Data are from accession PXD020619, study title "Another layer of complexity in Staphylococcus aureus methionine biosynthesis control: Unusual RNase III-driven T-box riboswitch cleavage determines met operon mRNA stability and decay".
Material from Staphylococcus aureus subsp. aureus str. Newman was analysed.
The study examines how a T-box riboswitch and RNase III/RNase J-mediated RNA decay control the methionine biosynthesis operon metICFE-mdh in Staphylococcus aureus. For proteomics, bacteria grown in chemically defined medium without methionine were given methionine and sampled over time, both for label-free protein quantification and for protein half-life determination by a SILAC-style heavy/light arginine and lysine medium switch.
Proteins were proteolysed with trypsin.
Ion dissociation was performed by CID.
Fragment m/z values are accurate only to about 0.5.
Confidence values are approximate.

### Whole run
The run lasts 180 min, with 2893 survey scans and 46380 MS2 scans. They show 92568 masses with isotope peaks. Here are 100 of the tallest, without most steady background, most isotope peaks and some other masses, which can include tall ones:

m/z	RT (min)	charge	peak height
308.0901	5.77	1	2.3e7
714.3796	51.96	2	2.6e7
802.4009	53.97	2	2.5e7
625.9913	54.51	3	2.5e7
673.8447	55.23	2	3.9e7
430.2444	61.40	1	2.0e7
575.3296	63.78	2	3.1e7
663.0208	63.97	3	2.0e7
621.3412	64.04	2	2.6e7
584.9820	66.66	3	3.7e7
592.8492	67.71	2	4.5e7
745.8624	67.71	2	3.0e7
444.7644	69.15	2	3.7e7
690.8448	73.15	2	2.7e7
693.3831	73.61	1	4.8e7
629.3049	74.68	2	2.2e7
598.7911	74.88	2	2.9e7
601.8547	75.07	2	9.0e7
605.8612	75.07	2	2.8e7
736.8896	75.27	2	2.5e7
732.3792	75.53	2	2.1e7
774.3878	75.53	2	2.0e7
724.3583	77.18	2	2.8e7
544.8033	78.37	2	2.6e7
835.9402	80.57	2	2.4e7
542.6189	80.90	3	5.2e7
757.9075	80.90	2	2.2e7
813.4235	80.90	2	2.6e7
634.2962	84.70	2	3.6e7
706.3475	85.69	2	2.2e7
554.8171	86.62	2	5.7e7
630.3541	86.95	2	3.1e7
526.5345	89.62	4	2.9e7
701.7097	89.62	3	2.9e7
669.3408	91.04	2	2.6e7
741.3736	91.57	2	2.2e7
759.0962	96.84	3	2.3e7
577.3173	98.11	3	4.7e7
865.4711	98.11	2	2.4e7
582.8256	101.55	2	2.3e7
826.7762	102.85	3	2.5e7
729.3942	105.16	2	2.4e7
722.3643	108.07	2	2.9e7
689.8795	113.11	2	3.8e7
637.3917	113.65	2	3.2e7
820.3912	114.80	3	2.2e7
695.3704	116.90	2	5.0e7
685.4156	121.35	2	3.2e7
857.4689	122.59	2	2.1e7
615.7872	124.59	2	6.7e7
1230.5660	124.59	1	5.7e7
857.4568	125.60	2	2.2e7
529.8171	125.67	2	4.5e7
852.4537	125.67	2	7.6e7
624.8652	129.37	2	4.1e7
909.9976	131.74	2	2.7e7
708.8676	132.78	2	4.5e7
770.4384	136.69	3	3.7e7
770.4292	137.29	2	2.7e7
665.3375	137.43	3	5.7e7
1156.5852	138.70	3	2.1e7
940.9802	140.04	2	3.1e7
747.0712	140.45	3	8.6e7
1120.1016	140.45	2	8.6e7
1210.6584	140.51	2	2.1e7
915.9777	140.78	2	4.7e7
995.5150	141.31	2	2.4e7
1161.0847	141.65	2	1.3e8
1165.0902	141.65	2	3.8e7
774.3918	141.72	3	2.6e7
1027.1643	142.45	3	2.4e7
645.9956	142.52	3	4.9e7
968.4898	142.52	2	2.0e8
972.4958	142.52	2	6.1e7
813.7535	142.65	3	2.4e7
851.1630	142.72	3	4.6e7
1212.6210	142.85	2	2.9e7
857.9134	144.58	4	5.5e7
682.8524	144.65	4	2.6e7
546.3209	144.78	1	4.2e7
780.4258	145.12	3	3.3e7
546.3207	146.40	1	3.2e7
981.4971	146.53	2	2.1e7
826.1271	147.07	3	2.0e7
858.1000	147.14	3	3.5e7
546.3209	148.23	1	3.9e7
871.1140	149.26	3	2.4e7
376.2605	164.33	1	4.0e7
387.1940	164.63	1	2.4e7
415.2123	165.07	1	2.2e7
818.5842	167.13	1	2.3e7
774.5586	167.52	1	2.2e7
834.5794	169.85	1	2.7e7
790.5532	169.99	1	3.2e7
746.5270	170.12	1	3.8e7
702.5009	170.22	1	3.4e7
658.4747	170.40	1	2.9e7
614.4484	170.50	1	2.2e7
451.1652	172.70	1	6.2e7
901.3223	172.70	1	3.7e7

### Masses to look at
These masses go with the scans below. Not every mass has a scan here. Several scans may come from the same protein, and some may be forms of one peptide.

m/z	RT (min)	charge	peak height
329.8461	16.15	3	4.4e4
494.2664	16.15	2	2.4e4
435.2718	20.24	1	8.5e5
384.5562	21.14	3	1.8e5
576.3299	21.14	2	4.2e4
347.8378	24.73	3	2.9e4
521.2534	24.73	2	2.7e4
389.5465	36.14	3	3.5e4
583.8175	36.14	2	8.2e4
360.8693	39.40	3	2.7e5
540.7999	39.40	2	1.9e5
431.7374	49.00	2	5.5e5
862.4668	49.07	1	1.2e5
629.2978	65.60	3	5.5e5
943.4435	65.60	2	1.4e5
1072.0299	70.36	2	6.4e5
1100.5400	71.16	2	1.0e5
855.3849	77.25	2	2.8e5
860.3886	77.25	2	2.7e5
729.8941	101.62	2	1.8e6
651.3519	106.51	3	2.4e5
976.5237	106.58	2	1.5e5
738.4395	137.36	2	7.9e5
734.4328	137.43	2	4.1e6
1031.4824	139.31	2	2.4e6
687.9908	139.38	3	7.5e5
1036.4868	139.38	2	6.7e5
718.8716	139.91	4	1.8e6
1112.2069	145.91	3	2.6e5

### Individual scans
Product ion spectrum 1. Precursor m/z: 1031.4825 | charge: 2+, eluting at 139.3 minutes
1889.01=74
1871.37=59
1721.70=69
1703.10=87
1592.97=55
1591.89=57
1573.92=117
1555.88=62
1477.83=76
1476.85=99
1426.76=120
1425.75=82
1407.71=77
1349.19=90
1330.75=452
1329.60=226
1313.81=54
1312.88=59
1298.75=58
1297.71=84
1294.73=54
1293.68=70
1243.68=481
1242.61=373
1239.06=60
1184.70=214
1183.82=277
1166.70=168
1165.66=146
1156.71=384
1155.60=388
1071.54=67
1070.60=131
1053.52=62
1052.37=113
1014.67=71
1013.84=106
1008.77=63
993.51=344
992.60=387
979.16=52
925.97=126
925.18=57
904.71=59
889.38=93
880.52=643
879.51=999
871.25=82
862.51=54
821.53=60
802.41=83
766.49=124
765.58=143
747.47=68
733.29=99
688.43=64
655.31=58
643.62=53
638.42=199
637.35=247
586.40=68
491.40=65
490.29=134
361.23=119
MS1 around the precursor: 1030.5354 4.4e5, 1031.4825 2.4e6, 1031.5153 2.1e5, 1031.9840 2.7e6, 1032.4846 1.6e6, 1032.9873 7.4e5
Ion assignments: y2 +WR 361.23, y3 +E 490.29, y4 +F 637.35, y5 +Q 765.58, y6 +N 879.51, y7 +I 992.60, y8 +Y 1155.60, y9 +S 1242.61, y10 +S 1329.60, y11 +F 1476.85, y12 +D 1591.89, b5 586.40, b6 +F 733.29, b9 +SSY 1070.60, b11 +IN 1297.71, b12 +Q 1425.75, y5-H2O 747.47, y6-NH3 862.51, b7-H2O 802.41, b8-H2O 889.38, b9-H2O 1052.37, b10-H2O 1165.66, b12-H2O 1407.71, b13-NH3 1555.88, y6 M+1 880.52, b9 M+1 1071.54, b11 M+1 1298.75, y11 M+1 1477.83, y12 M+1 1592.97
Likeliest peptide: VIEEDFSSYINQFEWR
Match confidence: 99%
Also possible: none

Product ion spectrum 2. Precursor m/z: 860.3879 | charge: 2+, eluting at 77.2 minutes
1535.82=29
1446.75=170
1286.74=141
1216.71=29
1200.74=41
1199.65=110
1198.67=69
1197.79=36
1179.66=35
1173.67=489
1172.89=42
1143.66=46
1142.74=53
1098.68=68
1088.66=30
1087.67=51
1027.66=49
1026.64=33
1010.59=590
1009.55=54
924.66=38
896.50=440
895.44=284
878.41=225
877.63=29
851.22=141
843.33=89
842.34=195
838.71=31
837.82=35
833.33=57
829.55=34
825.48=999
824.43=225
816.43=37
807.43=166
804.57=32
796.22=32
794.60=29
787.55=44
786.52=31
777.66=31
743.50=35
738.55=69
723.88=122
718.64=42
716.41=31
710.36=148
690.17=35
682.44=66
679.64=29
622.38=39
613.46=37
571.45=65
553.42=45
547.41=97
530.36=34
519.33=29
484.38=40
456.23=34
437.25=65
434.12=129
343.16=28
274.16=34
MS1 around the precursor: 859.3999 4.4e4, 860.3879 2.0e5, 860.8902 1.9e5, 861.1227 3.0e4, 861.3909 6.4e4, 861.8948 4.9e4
Ion assignments: y4 484.38, y5 +E 613.46, y7 +PD 825.48, y8 +A 896.50, y9 +N 1010.59, y10 +Y 1173.67, y11 +L 1286.74, y12 +C[+57.0215] 1446.75, y12^2 723.88, b2 +C[+57.0215]I 274.16, b3 +C[+57.0215] 434.12, b4 +L 547.41, b5 +Y 710.36, b6 +N 824.43, b7 +A 895.44, b13 1535.82, b6-NH3 807.43, b7-NH3 878.41, a4 519.33, a5 682.44, precursor-H2O^2 851.22
Likeliest peptide: C[+57.0215]IC[+57.0215]LYNAPDEEAVR[+10.0083]
Match confidence: 99%
Also possible: none

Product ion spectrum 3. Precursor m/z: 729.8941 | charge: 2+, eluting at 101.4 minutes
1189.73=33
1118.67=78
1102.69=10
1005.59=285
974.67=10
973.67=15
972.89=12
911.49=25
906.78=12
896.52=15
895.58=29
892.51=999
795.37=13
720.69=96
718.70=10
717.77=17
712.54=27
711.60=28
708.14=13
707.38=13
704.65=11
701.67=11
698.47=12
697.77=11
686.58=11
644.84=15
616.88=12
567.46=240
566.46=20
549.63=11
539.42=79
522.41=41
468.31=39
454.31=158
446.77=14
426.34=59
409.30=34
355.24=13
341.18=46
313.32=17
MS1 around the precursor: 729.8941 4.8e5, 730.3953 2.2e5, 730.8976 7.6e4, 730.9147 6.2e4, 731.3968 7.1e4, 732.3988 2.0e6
Ion assignments: y7 892.51, y8 +I 1005.59, y9 +I 1118.67, y10 +A 1189.73, b4 341.18, b5 +I 454.31, b6 +I 567.46, b9 +PC[+57.0215]S 911.49, a5 426.34, a6 539.42, precursor-H2O^2 720.69
Likeliest peptide: LGVAIIPC[+57.0215]SEMLR
Match confidence: 99%
Also possible: none

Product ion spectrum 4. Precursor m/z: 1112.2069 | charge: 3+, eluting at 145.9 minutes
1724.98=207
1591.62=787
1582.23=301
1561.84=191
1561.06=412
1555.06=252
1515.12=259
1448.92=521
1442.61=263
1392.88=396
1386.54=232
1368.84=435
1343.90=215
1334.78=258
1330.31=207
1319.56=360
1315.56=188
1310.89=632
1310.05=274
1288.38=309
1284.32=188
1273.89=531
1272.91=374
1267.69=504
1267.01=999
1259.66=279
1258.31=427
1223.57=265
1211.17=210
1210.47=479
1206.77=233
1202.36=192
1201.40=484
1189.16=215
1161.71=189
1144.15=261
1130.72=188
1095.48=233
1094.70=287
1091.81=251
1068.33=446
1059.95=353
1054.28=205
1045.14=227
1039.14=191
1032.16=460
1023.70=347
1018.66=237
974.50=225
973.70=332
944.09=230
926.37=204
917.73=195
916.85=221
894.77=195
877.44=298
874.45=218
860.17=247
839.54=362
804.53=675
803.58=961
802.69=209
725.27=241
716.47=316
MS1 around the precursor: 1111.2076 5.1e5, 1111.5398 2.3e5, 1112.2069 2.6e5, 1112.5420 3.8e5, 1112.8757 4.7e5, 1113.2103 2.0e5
Ion assignments: y6 716.47, y7 +S 803.58, y10 +DVL 1130.72, y12 +AA 1272.91, y27^2 1448.92, b17^2 926.37, b19^2 +LV 1032.16, b23^2 1210.47, b24^2 +L 1267.01
Likeliest peptide: NLNPDFTMGHSLGEYSSLVAADVLSFEDAVK[+8.0142]
Match confidence: 90%
Also possible: none

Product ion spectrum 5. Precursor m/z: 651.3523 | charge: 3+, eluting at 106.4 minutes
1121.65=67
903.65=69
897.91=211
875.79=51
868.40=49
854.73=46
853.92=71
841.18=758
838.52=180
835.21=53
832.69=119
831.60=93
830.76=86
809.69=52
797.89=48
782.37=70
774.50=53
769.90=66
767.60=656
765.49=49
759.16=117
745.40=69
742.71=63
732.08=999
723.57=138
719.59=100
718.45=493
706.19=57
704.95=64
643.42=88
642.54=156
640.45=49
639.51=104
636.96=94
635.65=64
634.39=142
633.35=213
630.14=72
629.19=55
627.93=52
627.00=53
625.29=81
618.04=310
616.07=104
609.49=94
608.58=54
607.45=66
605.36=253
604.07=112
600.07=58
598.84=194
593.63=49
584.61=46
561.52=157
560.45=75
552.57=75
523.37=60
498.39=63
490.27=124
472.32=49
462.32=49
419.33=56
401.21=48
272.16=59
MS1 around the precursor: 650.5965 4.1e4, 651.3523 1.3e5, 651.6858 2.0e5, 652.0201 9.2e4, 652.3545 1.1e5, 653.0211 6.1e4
Ion assignments: y5 605.36, y6 +I 718.45, y7 +I 831.60, y12^2 732.08, y13^2 +A 767.60, y14^2 +F 841.18, y15^2 +L 897.91, y15^3 598.84, b3 +SAL 272.16, b4 +F 419.33, b5 +A 490.27, b10 1121.65, b10^2 561.52, b11^2 +I 618.04, b14^2 +ISE 782.37, b16^2 +IE 903.65, b4-H2O 401.21, b5-H2O 472.32, y6 M+1 719.59
Likeliest peptide: SALFAPEKYNIISEIEK
Match confidence: 99%
Also possible: none

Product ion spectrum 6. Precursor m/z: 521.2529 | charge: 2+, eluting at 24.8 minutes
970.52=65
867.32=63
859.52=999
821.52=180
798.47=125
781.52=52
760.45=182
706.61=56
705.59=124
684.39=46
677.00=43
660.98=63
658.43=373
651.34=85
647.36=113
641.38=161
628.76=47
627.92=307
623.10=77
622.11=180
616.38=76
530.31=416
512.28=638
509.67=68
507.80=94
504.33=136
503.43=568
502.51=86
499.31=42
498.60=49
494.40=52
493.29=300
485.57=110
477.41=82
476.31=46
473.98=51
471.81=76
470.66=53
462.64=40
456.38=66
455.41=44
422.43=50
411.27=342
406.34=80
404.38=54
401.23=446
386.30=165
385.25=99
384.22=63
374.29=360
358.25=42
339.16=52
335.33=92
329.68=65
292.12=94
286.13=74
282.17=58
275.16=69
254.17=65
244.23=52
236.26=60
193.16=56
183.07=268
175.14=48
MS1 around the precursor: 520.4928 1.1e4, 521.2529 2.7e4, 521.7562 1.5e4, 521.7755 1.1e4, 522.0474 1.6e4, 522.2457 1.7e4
Ion assignments: y1 +R 175.14, y3 +PE 401.23, y4 +E 530.31, y5 +K 658.43, y6 +Y 821.52, y6^2 411.27, b5 641.38, b7 +PE 867.32, y2-H2O 286.13, a2 193.16
Likeliest peptide: GYYKEPER
Match confidence: 99%
Also possible: none

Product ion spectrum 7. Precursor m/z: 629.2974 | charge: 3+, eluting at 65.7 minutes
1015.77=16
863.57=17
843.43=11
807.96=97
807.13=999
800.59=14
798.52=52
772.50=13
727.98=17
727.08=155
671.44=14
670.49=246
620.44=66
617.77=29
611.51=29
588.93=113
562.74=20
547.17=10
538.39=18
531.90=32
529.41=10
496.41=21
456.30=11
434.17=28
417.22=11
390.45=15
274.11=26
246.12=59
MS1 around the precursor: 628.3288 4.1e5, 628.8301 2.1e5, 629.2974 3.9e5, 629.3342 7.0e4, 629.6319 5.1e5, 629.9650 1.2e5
Against scan 2, this peptide measures about 166.11 Da heavier. Recurring here: scan 2's b2 and b3. Moved by the same mass, divided by the ion's charge: that scan's y12^2 to 807.13 (y13^2 here).
Ion assignments: y8^2 496.41, y9^2 +A 531.90, y10^2 +N 588.93, y11^2 +Y 670.49, y12^2 +L 727.08, y13^2 +C[+57.0215] 807.13, b2 +C[+57.0215]I 274.11, b3 +C[+57.0215] 434.17, a2 246.12
Likeliest peptide: C[+57.0215]IC[+57.0215]LYNAPDEEAVR[+10.0083]R[+10.0083]
Match confidence: 99%
Also possible: none

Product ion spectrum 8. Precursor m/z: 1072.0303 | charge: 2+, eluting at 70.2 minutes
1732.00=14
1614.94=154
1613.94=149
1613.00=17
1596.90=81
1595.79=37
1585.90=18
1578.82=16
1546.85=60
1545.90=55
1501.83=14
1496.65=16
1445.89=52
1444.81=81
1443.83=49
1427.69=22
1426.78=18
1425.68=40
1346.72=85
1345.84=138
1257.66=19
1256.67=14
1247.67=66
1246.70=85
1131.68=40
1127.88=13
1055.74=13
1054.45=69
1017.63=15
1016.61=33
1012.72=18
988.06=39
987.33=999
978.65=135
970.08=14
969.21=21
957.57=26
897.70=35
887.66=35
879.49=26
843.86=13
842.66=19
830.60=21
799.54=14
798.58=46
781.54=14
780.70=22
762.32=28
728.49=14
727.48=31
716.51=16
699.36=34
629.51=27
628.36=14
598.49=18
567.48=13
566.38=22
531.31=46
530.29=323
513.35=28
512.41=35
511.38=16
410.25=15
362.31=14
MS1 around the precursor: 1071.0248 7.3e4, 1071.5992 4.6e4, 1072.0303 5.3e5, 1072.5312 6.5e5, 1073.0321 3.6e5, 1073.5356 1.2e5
Ion assignments: y3 +NTK 362.31, y5 +PA 530.29, y6 +V 629.51, y7 +S 716.51, y8 +N 830.60, y9 +G 887.66, y10 +E 1016.61, y11 +D 1131.68, y11^2 566.38, y12 +D 1246.70, y13 +V 1345.84, y14 +V 1444.81, y15 +T 1545.90, y20^2 987.33, b7 598.49, b9 +TV 798.58, b10 +V 897.70, b17 1613.94, y5-H2O 512.41, b9-H2O 780.70, b10-H2O 879.49, b17-H2O 1595.79, b17-NH3 1596.90, y5 M+1 531.31, b9-H2O M+1 781.54, b9 M+1 799.54, y10 M+1 1017.63, y12 M+1 1247.67, y13 M+1 1346.72, y14 M+1 1445.89, y15 M+1 1546.85, b17 M+1 1614.94
Likeliest peptide: GIPGSSVTVVDDEGNSVPANTK
Match confidence: 99%
Also possible: none

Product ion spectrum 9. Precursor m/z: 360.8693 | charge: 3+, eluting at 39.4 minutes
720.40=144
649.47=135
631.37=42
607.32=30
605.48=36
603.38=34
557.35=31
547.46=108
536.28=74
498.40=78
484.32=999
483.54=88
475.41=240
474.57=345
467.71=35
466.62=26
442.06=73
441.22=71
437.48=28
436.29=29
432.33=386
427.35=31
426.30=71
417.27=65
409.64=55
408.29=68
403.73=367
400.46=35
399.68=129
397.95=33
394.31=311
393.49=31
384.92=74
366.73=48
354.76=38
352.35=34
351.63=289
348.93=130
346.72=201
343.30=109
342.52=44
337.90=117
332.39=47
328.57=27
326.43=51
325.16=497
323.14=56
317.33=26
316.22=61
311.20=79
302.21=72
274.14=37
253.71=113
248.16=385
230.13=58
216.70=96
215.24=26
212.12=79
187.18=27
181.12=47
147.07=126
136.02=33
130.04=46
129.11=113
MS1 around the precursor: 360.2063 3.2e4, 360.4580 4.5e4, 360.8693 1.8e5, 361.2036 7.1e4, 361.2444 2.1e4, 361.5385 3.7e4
Ion assignments: y1 +K 147.07, y2 +T 248.16, y4 +AL 432.33, y4^2 216.70, y5 +D 547.46, y8^2 +KEY 484.32, b5 649.47, b5^2 325.16, b6 +A 720.40, y1-H2O 129.11, y6-H2O^2 346.72, b6-H2O^2 351.63, a3 or y3-H2O 343.30, imm(Y) 136.02
Likeliest peptide: IKEYDALTK
Match confidence: 99%
Also possible: none

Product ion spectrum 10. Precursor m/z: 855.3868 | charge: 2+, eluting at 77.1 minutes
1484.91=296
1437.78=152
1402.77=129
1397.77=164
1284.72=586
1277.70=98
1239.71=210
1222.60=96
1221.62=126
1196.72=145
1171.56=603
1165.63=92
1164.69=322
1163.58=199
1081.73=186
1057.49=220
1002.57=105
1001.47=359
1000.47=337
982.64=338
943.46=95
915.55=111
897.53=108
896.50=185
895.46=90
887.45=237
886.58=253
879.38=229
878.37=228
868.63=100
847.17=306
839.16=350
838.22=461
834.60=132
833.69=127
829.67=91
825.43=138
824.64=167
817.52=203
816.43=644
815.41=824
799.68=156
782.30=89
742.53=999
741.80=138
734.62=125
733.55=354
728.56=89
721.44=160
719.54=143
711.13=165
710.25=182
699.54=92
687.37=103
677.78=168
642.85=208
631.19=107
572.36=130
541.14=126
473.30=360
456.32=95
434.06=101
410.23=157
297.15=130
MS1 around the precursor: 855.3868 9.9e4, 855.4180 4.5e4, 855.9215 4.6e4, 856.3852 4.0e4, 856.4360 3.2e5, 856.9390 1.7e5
Relative to scan 2, this peptide measures about 10.00 Da lighter. The peaks in common include scan 2's b3, b5 and b7. Moved by the same mass: that scan's y7 to 815.41, y8 to 886.58, y9 to 1000.47, y10 to 1163.58.
Ion assignments: y7 815.41, y8 +A 886.58, y9 +N 1000.47, y10 +Y 1163.58, b3 +C[+57.0215]IC[+57.0215] 434.06, b5 +LY 710.25, b7 +NA 895.46, y4-H2O 456.32, b7-NH3 878.37
Likeliest peptide: C[+57.0215]IC[+57.0215]LYNAPDEEAVR
Match confidence: 90%
Also possible: none

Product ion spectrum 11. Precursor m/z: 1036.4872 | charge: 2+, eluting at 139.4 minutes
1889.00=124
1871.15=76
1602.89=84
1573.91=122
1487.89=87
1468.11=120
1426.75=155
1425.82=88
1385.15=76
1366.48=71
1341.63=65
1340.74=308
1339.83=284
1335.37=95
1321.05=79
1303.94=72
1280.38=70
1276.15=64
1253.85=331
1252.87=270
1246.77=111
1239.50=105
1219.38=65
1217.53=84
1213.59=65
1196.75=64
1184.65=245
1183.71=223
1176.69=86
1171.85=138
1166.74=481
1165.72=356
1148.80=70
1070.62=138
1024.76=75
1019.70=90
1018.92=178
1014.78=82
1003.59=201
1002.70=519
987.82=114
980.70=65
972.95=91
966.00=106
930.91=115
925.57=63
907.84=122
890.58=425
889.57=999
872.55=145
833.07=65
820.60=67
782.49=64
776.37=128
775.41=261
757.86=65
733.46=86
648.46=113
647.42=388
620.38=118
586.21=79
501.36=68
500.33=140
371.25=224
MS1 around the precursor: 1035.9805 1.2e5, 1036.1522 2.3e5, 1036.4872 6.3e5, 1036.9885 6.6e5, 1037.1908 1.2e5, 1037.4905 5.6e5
Compared with scan 1, the neutral mass is about 10.01 Da heavier. Shared peaks include that scan's b5, b6, b9 and b12. Moved by the same mass: that scan's y2 to 371.25, y3 to 500.33, y4 to 647.42, y5 to 775.41, y6 to 889.57.
Ion assignments: y2 +WR[+10.0083] 371.25, y3 +E 500.33, y4 +F 647.42, y5 +Q 775.41, y6 +N 889.57, y7 +I 1002.70, y8 +Y 1165.72, y9 +S 1252.87, y10 +S 1339.83, b5 586.21, b6 +F 733.46, b7 +S 820.60, b9 +SY 1070.62, b10 +I 1183.71, b12 +NQ 1425.82, y6-NH3 872.55, y8-NH3 1148.80, b15-NH3 1871.15, y4 M+1 648.46, y5 M+1 776.37, y6 M+1 890.58, y7 M+1 1003.59
Likeliest peptide: VIEEDFSSYINQFEWR[+10.0083]
Match confidence: 99%
Also possible: none

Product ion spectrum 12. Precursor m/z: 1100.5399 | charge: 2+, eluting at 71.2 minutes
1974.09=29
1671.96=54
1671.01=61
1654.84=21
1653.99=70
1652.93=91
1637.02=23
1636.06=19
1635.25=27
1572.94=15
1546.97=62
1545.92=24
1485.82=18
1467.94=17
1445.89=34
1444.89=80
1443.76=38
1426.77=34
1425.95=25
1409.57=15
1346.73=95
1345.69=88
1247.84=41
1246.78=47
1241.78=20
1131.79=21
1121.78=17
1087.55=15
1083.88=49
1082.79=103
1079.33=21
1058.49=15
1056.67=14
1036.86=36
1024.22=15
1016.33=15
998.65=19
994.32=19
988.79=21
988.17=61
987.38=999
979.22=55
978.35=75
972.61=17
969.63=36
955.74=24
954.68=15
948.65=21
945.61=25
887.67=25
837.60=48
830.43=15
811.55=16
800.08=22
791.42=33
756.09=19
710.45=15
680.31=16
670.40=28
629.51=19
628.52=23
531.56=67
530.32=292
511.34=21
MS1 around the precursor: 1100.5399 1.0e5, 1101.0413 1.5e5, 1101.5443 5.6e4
Relative to scan 8, this peptide measures about 57.02 Da heavier. Recurring here: scan 8's y5, y9, y11, y12, y13, y14, y15 and y20^2. Moved by the same mass: scan 8's b17 to 1671.01.
Ion assignments: y5 530.32, y9 887.67, y11 +DE 1131.79, y12 +D 1246.78, y13 +V 1345.69, y14 +V 1444.89, y15 +T 1545.92, y20^2 987.38, b17 1671.01, y14-H2O 1426.77, b9-H2O 837.60, b17-H2O 1652.93, y12 M+1 1247.84, y14 M+1 1445.89, b17 M+1 1671.96
Likeliest peptide: [+57.0215]-GIPGSSVTVVDDEGNSVPANTK
Match confidence: 70%
Also possible: another sequence or form (30%)

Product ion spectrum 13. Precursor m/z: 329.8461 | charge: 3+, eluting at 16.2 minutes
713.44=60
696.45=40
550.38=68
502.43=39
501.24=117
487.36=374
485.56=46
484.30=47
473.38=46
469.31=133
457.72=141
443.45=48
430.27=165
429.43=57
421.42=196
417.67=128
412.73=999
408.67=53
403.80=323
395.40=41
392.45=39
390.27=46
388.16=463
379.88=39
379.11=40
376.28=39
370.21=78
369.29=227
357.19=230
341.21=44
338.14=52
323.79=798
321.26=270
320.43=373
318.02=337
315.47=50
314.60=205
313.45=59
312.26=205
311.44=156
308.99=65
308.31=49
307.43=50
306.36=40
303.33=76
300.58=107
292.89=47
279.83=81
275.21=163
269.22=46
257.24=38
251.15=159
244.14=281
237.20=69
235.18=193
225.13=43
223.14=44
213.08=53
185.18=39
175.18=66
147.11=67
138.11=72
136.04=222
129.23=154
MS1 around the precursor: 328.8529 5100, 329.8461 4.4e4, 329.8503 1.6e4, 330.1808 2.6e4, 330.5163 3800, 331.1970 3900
Ion assignments: y1 +K 147.11, y2 +K 275.21, y3 +D 390.27, y4 +P 487.36, y4^2 244.14, y5^2 +I 300.58, y6^2 +H 369.29, y7^2 +S 412.73, b3 +YSH 388.16, b4 +I 501.24, b6 +PD 713.44, b6^2 357.19, b7^2 +K 421.42, y2-H2O 257.24, y4-H2O 469.31, y4-H2O^2 235.18, y7-H2O^2 403.80, a2 223.14, b2 or b4^2 251.15, precursor-H2O^3 323.79, imm(Y) 136.04, b4 M+1 502.43
Likeliest peptide: YSHIPDKK
Match confidence: 99%
Also possible: none

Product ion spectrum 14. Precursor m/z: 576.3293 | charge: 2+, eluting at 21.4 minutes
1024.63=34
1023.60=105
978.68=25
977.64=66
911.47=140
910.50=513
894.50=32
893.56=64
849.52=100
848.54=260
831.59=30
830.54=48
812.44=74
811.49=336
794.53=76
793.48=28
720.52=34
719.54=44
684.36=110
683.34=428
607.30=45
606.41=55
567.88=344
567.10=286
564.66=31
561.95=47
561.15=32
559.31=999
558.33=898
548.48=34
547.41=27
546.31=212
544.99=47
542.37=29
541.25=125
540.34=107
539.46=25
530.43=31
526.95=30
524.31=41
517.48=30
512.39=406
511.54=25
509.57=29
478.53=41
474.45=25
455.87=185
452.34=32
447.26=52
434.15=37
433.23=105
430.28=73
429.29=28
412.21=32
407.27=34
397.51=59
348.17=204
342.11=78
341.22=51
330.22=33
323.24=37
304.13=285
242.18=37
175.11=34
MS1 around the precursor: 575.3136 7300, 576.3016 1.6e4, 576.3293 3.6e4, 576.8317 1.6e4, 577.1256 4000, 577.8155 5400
Ion assignments: y1 +R 175.11, y2 +E 304.13, y3 +E 433.23, y4 +L 546.31, y5 +H 683.34, y6 +Q 811.49, y7 +V 910.50, y7^2 455.87, y8 +I 1023.60, y8^2 512.39, b2 +KI 242.18, b3 +V 341.22, b5 +QH 606.41, b6 +L 719.54, b7 +E 848.54, b8 +E 977.64, y6-H2O 793.48, y7-NH3 893.56, b3-H2O 323.24, b4-NH3 452.34, b7-H2O 830.54, y3 M+1 434.15, y4 M+1 547.41, y5 M+1 684.36, y6 M+1 812.44, b7 M+1 849.52, y7-NH3 M+1 894.50, y7 M+1 911.47, b8 M+1 978.68, y8 M+1 1024.63
Likeliest peptide: KIVQHLEER
Match confidence: 99%
Also possible: none

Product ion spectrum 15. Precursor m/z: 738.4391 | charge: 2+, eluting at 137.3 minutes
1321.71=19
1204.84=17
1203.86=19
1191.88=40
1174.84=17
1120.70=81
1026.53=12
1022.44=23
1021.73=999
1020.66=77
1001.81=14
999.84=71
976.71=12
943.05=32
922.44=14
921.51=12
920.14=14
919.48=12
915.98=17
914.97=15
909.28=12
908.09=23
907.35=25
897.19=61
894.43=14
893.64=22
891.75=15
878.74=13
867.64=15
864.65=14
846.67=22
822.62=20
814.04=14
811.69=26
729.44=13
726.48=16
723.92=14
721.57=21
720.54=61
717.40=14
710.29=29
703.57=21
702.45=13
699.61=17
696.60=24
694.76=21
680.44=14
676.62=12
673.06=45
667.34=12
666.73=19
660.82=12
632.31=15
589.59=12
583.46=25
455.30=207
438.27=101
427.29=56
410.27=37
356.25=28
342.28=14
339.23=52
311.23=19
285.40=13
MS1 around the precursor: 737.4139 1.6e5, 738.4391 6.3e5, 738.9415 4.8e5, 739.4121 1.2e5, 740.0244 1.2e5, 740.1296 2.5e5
Ion assignments: y5 583.46, y6 +L 696.60, y7 +D 811.69, y9 +PL 1021.73, y10 +V 1120.70, y11 +A 1191.88, y13^2 +NI 710.29, b4 356.25, b5 +V 455.30, b9 893.64, b4-NH3 339.23, b5-NH3 438.27, a5 427.29
Likeliest peptide: GNIAVPLDLPALFK[+8.0142]
Match confidence: 99%
Also possible: none

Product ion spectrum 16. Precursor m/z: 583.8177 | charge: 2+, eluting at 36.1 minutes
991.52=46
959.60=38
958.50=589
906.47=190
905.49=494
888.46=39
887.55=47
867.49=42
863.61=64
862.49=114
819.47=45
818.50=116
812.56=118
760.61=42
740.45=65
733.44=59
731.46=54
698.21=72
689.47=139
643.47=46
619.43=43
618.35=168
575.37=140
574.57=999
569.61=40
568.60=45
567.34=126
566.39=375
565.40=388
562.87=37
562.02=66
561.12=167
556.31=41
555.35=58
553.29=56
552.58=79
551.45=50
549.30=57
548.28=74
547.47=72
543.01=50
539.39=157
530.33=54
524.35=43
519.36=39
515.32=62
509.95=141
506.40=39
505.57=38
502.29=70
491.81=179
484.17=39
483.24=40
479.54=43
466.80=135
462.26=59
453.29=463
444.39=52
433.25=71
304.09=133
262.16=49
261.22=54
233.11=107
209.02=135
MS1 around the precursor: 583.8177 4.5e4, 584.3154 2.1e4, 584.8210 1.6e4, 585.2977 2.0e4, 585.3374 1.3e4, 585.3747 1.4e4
Ion assignments: y4 462.26, y5 +V 561.12, y7 +NH 812.56, y9^2 +GI 491.81, b9 905.49, b9^2 453.29, y10-H2O^2 539.39, b9-H2O 887.55, precursor-H2O^2 574.57, y5 M+1 562.02, b9 M+1 906.47
Likeliest peptide: ALGINHVAESR
Match confidence: 99%
Also possible: none

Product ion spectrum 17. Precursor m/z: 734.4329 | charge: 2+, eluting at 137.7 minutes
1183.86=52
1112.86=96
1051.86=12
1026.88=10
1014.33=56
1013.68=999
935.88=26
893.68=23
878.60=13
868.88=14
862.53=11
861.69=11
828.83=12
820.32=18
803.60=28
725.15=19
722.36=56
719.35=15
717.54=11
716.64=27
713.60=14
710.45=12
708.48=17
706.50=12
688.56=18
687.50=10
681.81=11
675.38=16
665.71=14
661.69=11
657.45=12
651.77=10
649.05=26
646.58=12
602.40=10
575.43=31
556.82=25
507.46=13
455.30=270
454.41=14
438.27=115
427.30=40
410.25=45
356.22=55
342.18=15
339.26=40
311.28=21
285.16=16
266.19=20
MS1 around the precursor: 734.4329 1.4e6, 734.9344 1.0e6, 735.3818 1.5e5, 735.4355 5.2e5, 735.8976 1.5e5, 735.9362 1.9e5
Compared with scan 15, the neutral mass is about 8.01 Da lighter. Shared peaks include that scan's b4, b5 and b9. Moved by the same mass: that scan's y5 to 575.43, y7 to 803.60, y9 to 1013.68, y10 to 1112.86, y11 to 1183.86.
Ion assignments: y5 575.43, y7 +DL 803.60, y9 +PL 1013.68, y10 +V 1112.86, y10^2 556.82, y11 +A 1183.86, y12^2 +I 649.05, b4 356.22, b5 +V 455.30, b9 893.68, b4-NH3 339.26, b5-NH3 438.27, a5 427.30
Likeliest peptide: GNIAVPLDLPALFK
Match confidence: 99%
Also possible: none

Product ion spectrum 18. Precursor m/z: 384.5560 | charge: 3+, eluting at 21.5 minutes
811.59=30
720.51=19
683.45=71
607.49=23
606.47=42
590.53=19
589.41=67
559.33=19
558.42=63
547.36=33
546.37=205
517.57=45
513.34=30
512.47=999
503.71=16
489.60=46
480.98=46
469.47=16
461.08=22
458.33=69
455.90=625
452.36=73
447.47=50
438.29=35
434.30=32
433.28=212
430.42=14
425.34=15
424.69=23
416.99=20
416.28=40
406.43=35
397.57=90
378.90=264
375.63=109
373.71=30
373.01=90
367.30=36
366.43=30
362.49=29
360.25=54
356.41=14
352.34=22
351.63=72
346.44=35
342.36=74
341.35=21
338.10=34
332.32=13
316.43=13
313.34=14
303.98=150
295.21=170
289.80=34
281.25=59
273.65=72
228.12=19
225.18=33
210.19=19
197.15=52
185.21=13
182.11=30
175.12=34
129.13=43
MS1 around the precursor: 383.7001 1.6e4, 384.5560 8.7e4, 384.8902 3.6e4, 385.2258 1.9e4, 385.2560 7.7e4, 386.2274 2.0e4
Same neutral mass as scan 14, at another charge and at about the same time. Recurring here: scan 14's b5, y1, y3, y4, y5, y6, y7^2 and y8^2.
Ion assignments: y1 +R 175.12, y3 +EE 433.28, y4 +L 546.37, y5 +H 683.45, y6 +Q 811.59, y6^2 406.43, y7^2 +V 455.90, y8^2 +I 512.47, b3 +KIV 341.35, b5 +QH 606.47, b6^2 +L 360.25, b2-NH3 225.18, b5^2 or y2 303.98, y6-H2O^2 or y6-NH3^2 397.57, precursor-H2O^3 378.90, y3 M+1 434.30, y4 M+1 547.36
Likeliest peptide: KIVQHLEER
Match confidence: 99%
Also possible: none

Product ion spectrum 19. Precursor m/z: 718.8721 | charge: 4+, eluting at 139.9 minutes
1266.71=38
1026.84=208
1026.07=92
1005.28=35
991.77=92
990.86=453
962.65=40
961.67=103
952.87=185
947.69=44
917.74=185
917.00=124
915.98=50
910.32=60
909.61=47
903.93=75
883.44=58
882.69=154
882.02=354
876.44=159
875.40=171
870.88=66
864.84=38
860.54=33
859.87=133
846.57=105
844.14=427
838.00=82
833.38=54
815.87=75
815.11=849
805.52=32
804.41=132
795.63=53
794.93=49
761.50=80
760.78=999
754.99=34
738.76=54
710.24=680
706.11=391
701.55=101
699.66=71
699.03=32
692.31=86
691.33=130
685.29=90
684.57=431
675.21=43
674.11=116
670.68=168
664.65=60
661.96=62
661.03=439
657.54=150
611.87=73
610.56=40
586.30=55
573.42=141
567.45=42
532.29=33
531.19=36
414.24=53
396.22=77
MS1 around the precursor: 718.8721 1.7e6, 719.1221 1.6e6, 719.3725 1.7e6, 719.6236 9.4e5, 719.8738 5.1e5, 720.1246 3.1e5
Ion assignments: y5 586.30, y7 +FL 846.57, y8 +D 961.67, y11^2 +KEK 674.11, y13^2 +LE 794.93, y14^2 +E 859.87, y14^3 573.42, y15^2 +D 917.00, y16^2 +F 990.86, y16^3 661.03, y17^2 +A 1026.07, y17^3 684.57, y19^3 +DL 760.78, y20^3 +Y 815.11, y21^3 +S 844.14, y22^3 +N 882.02, b4-NH3 414.24, b6-H2O 691.33, b7-H2O 804.41, b8-H2O 875.40, b7-H2O M+1 805.52, y8 M+1 962.65
Likeliest peptide: QTNSYDLAFDELEKEKDFLQVIVK
Match confidence: 99%
Also possible: none

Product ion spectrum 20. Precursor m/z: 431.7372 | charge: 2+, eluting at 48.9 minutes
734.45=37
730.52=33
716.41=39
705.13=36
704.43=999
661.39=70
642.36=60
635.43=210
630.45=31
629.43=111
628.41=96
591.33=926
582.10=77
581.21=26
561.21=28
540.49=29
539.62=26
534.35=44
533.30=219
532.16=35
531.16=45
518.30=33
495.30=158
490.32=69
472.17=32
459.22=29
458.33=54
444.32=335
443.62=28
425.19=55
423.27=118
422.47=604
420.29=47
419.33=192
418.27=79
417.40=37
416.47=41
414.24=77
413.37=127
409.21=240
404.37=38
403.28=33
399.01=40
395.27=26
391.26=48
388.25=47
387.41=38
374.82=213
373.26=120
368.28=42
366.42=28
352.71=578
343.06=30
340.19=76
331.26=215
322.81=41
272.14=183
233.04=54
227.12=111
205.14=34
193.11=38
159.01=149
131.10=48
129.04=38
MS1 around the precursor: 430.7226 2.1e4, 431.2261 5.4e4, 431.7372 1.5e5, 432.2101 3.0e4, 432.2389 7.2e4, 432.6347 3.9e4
Relative to scan 5, this peptide measures about 1089.58 Da lighter. Recurring here: that scan's b3, b4 and b5. Shifted by that mass, divided by the ion's charge: scan 5's y15^2 to 352.71 (y6^2 here).
Ion assignments: y3 +PEK 373.26, y4 +A 444.32, y5 +F 591.33, y6 +L 704.43, y6^2 352.71, b2 +SA 159.01, b3 +L 272.14, b4 +F 419.33, b5 +A 490.32, b7 +PE 716.41, a2 131.10, a4 391.26, precursor-H2O^2 422.47, b4 M+1 420.29
Likeliest peptide: SALFAPEK
Match confidence: 99%
Also possible: none

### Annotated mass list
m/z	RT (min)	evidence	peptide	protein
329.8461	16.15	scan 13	YSHIPDKK	Putative long chain fatty acid-CoA ligase VraA (A0A0H3KAL4)
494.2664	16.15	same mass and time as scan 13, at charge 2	YSHIPDKK	Putative long chain fatty acid-CoA ligase VraA (A0A0H3KAL4)
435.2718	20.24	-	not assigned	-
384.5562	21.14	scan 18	KIVQHLEER	SAV0385
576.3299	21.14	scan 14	KIVQHLEER	SAV0385
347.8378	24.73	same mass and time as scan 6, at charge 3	GYYKEPER	Putative long chain fatty acid-CoA ligase VraA (A0A0H3KAL4)
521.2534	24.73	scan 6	GYYKEPER	Putative long chain fatty acid-CoA ligase VraA (A0A0H3KAL4)
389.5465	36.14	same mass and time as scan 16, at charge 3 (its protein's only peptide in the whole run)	ALGINHVAESR	Uncharacterized protein (A0A0H3KE98) (rests on one peptide)
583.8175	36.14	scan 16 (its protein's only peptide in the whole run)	ALGINHVAESR	Uncharacterized protein (A0A0H3KE98) (rests on one peptide)
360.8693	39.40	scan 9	IKEYDALTK	Putative long chain fatty acid-CoA ligase VraA (A0A0H3KAL4)
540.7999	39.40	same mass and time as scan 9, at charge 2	IKEYDALTK	Putative long chain fatty acid-CoA ligase VraA (A0A0H3KAL4)
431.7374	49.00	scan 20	SALFAPEK	Putative long chain fatty acid-CoA ligase VraA (A0A0H3KAL4)
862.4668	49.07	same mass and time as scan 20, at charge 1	SALFAPEK	Putative long chain fatty acid-CoA ligase VraA (A0A0H3KAL4)
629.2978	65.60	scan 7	C[+57.0215]IC[+57.0215]LYNAPDEEAVR[+10.0083]R[+10.0083]	Uncharacterized protein (A0A0H3K6D1)
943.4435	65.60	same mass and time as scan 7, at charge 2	C[+57.0215]IC[+57.0215]LYNAPDEEAVR[+10.0083]R[+10.0083]	Uncharacterized protein (A0A0H3K6D1)
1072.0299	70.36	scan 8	GIPGSSVTVVDDEGNSVPANTK	Putative long chain fatty acid-CoA ligase VraA (A0A0H3KAL4)
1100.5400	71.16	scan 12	[+57.0215]-GIPGSSVTVVDDEGNSVPANTK (uncertain)	Putative long chain fatty acid-CoA ligase VraA (A0A0H3KAL4), if the peptide is right
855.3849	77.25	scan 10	C[+57.0215]IC[+57.0215]LYNAPDEEAVR	Uncharacterized protein (A0A0H3K6D1)
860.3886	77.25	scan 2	C[+57.0215]IC[+57.0215]LYNAPDEEAVR[+10.0083]	Uncharacterized protein (A0A0H3K6D1)
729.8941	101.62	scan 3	LGVAIIPC[+57.0215]SEMLR	Putative long chain fatty acid-CoA ligase VraA (A0A0H3KAL4)
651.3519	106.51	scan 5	SALFAPEKYNIISEIEK	Putative long chain fatty acid-CoA ligase VraA (A0A0H3KAL4)
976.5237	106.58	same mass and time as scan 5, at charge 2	SALFAPEKYNIISEIEK	Putative long chain fatty acid-CoA ligase VraA (A0A0H3KAL4)
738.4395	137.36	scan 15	GNIAVPLDLPALFK[+8.0142]	Putative long chain fatty acid-CoA ligase VraA (A0A0H3KAL4)
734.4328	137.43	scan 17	GNIAVPLDLPALFK	Putative long chain fatty acid-CoA ligase VraA (A0A0H3KAL4)
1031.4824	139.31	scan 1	VIEEDFSSYINQFEWR	fabD
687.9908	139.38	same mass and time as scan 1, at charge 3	VIEEDFSSYINQFEWR	fabD
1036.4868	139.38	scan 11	VIEEDFSSYINQFEWR[+10.0083]	fabD
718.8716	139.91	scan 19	QTNSYDLAFDELEKEKDFLQVIVK	SAV0385
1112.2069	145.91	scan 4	NLNPDFTMGHSLGEYSSLVAADVLSFEDAVK[+8.0142]	fabD

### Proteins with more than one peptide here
- Scans 1, 4 and 11: 2 peptides of Malonyl CoA-acyl carrier protein transacylase (fabD, Q93QD4). These scans cover residues 79-109 and 205-220 of its 308 residues.
- Scans 2, 7 and 10: 2 peptides of Uncharacterized protein (NWMN_0115, A0A0H3K6D1). These scans cover residues 141-155 of its 170 residues.
- Scans 3, 5, 6, 8, 9, 13, 15, 17 and 20: 8 peptides of Putative long chain fatty acid-CoA ligase VraA (NWMN_2506, A0A0H3KAL4). These scans cover residues 11-35, 96-108, 137-145 and 351-394 of its 539 residues. Scan 12 may belong here too.
- Scans 14, 18 and 19: 2 peptides of Uncharacterized protein SAV0385 (SAV0385, P60854). These scans cover residues 19-27 and 61-84 of its 318 residues.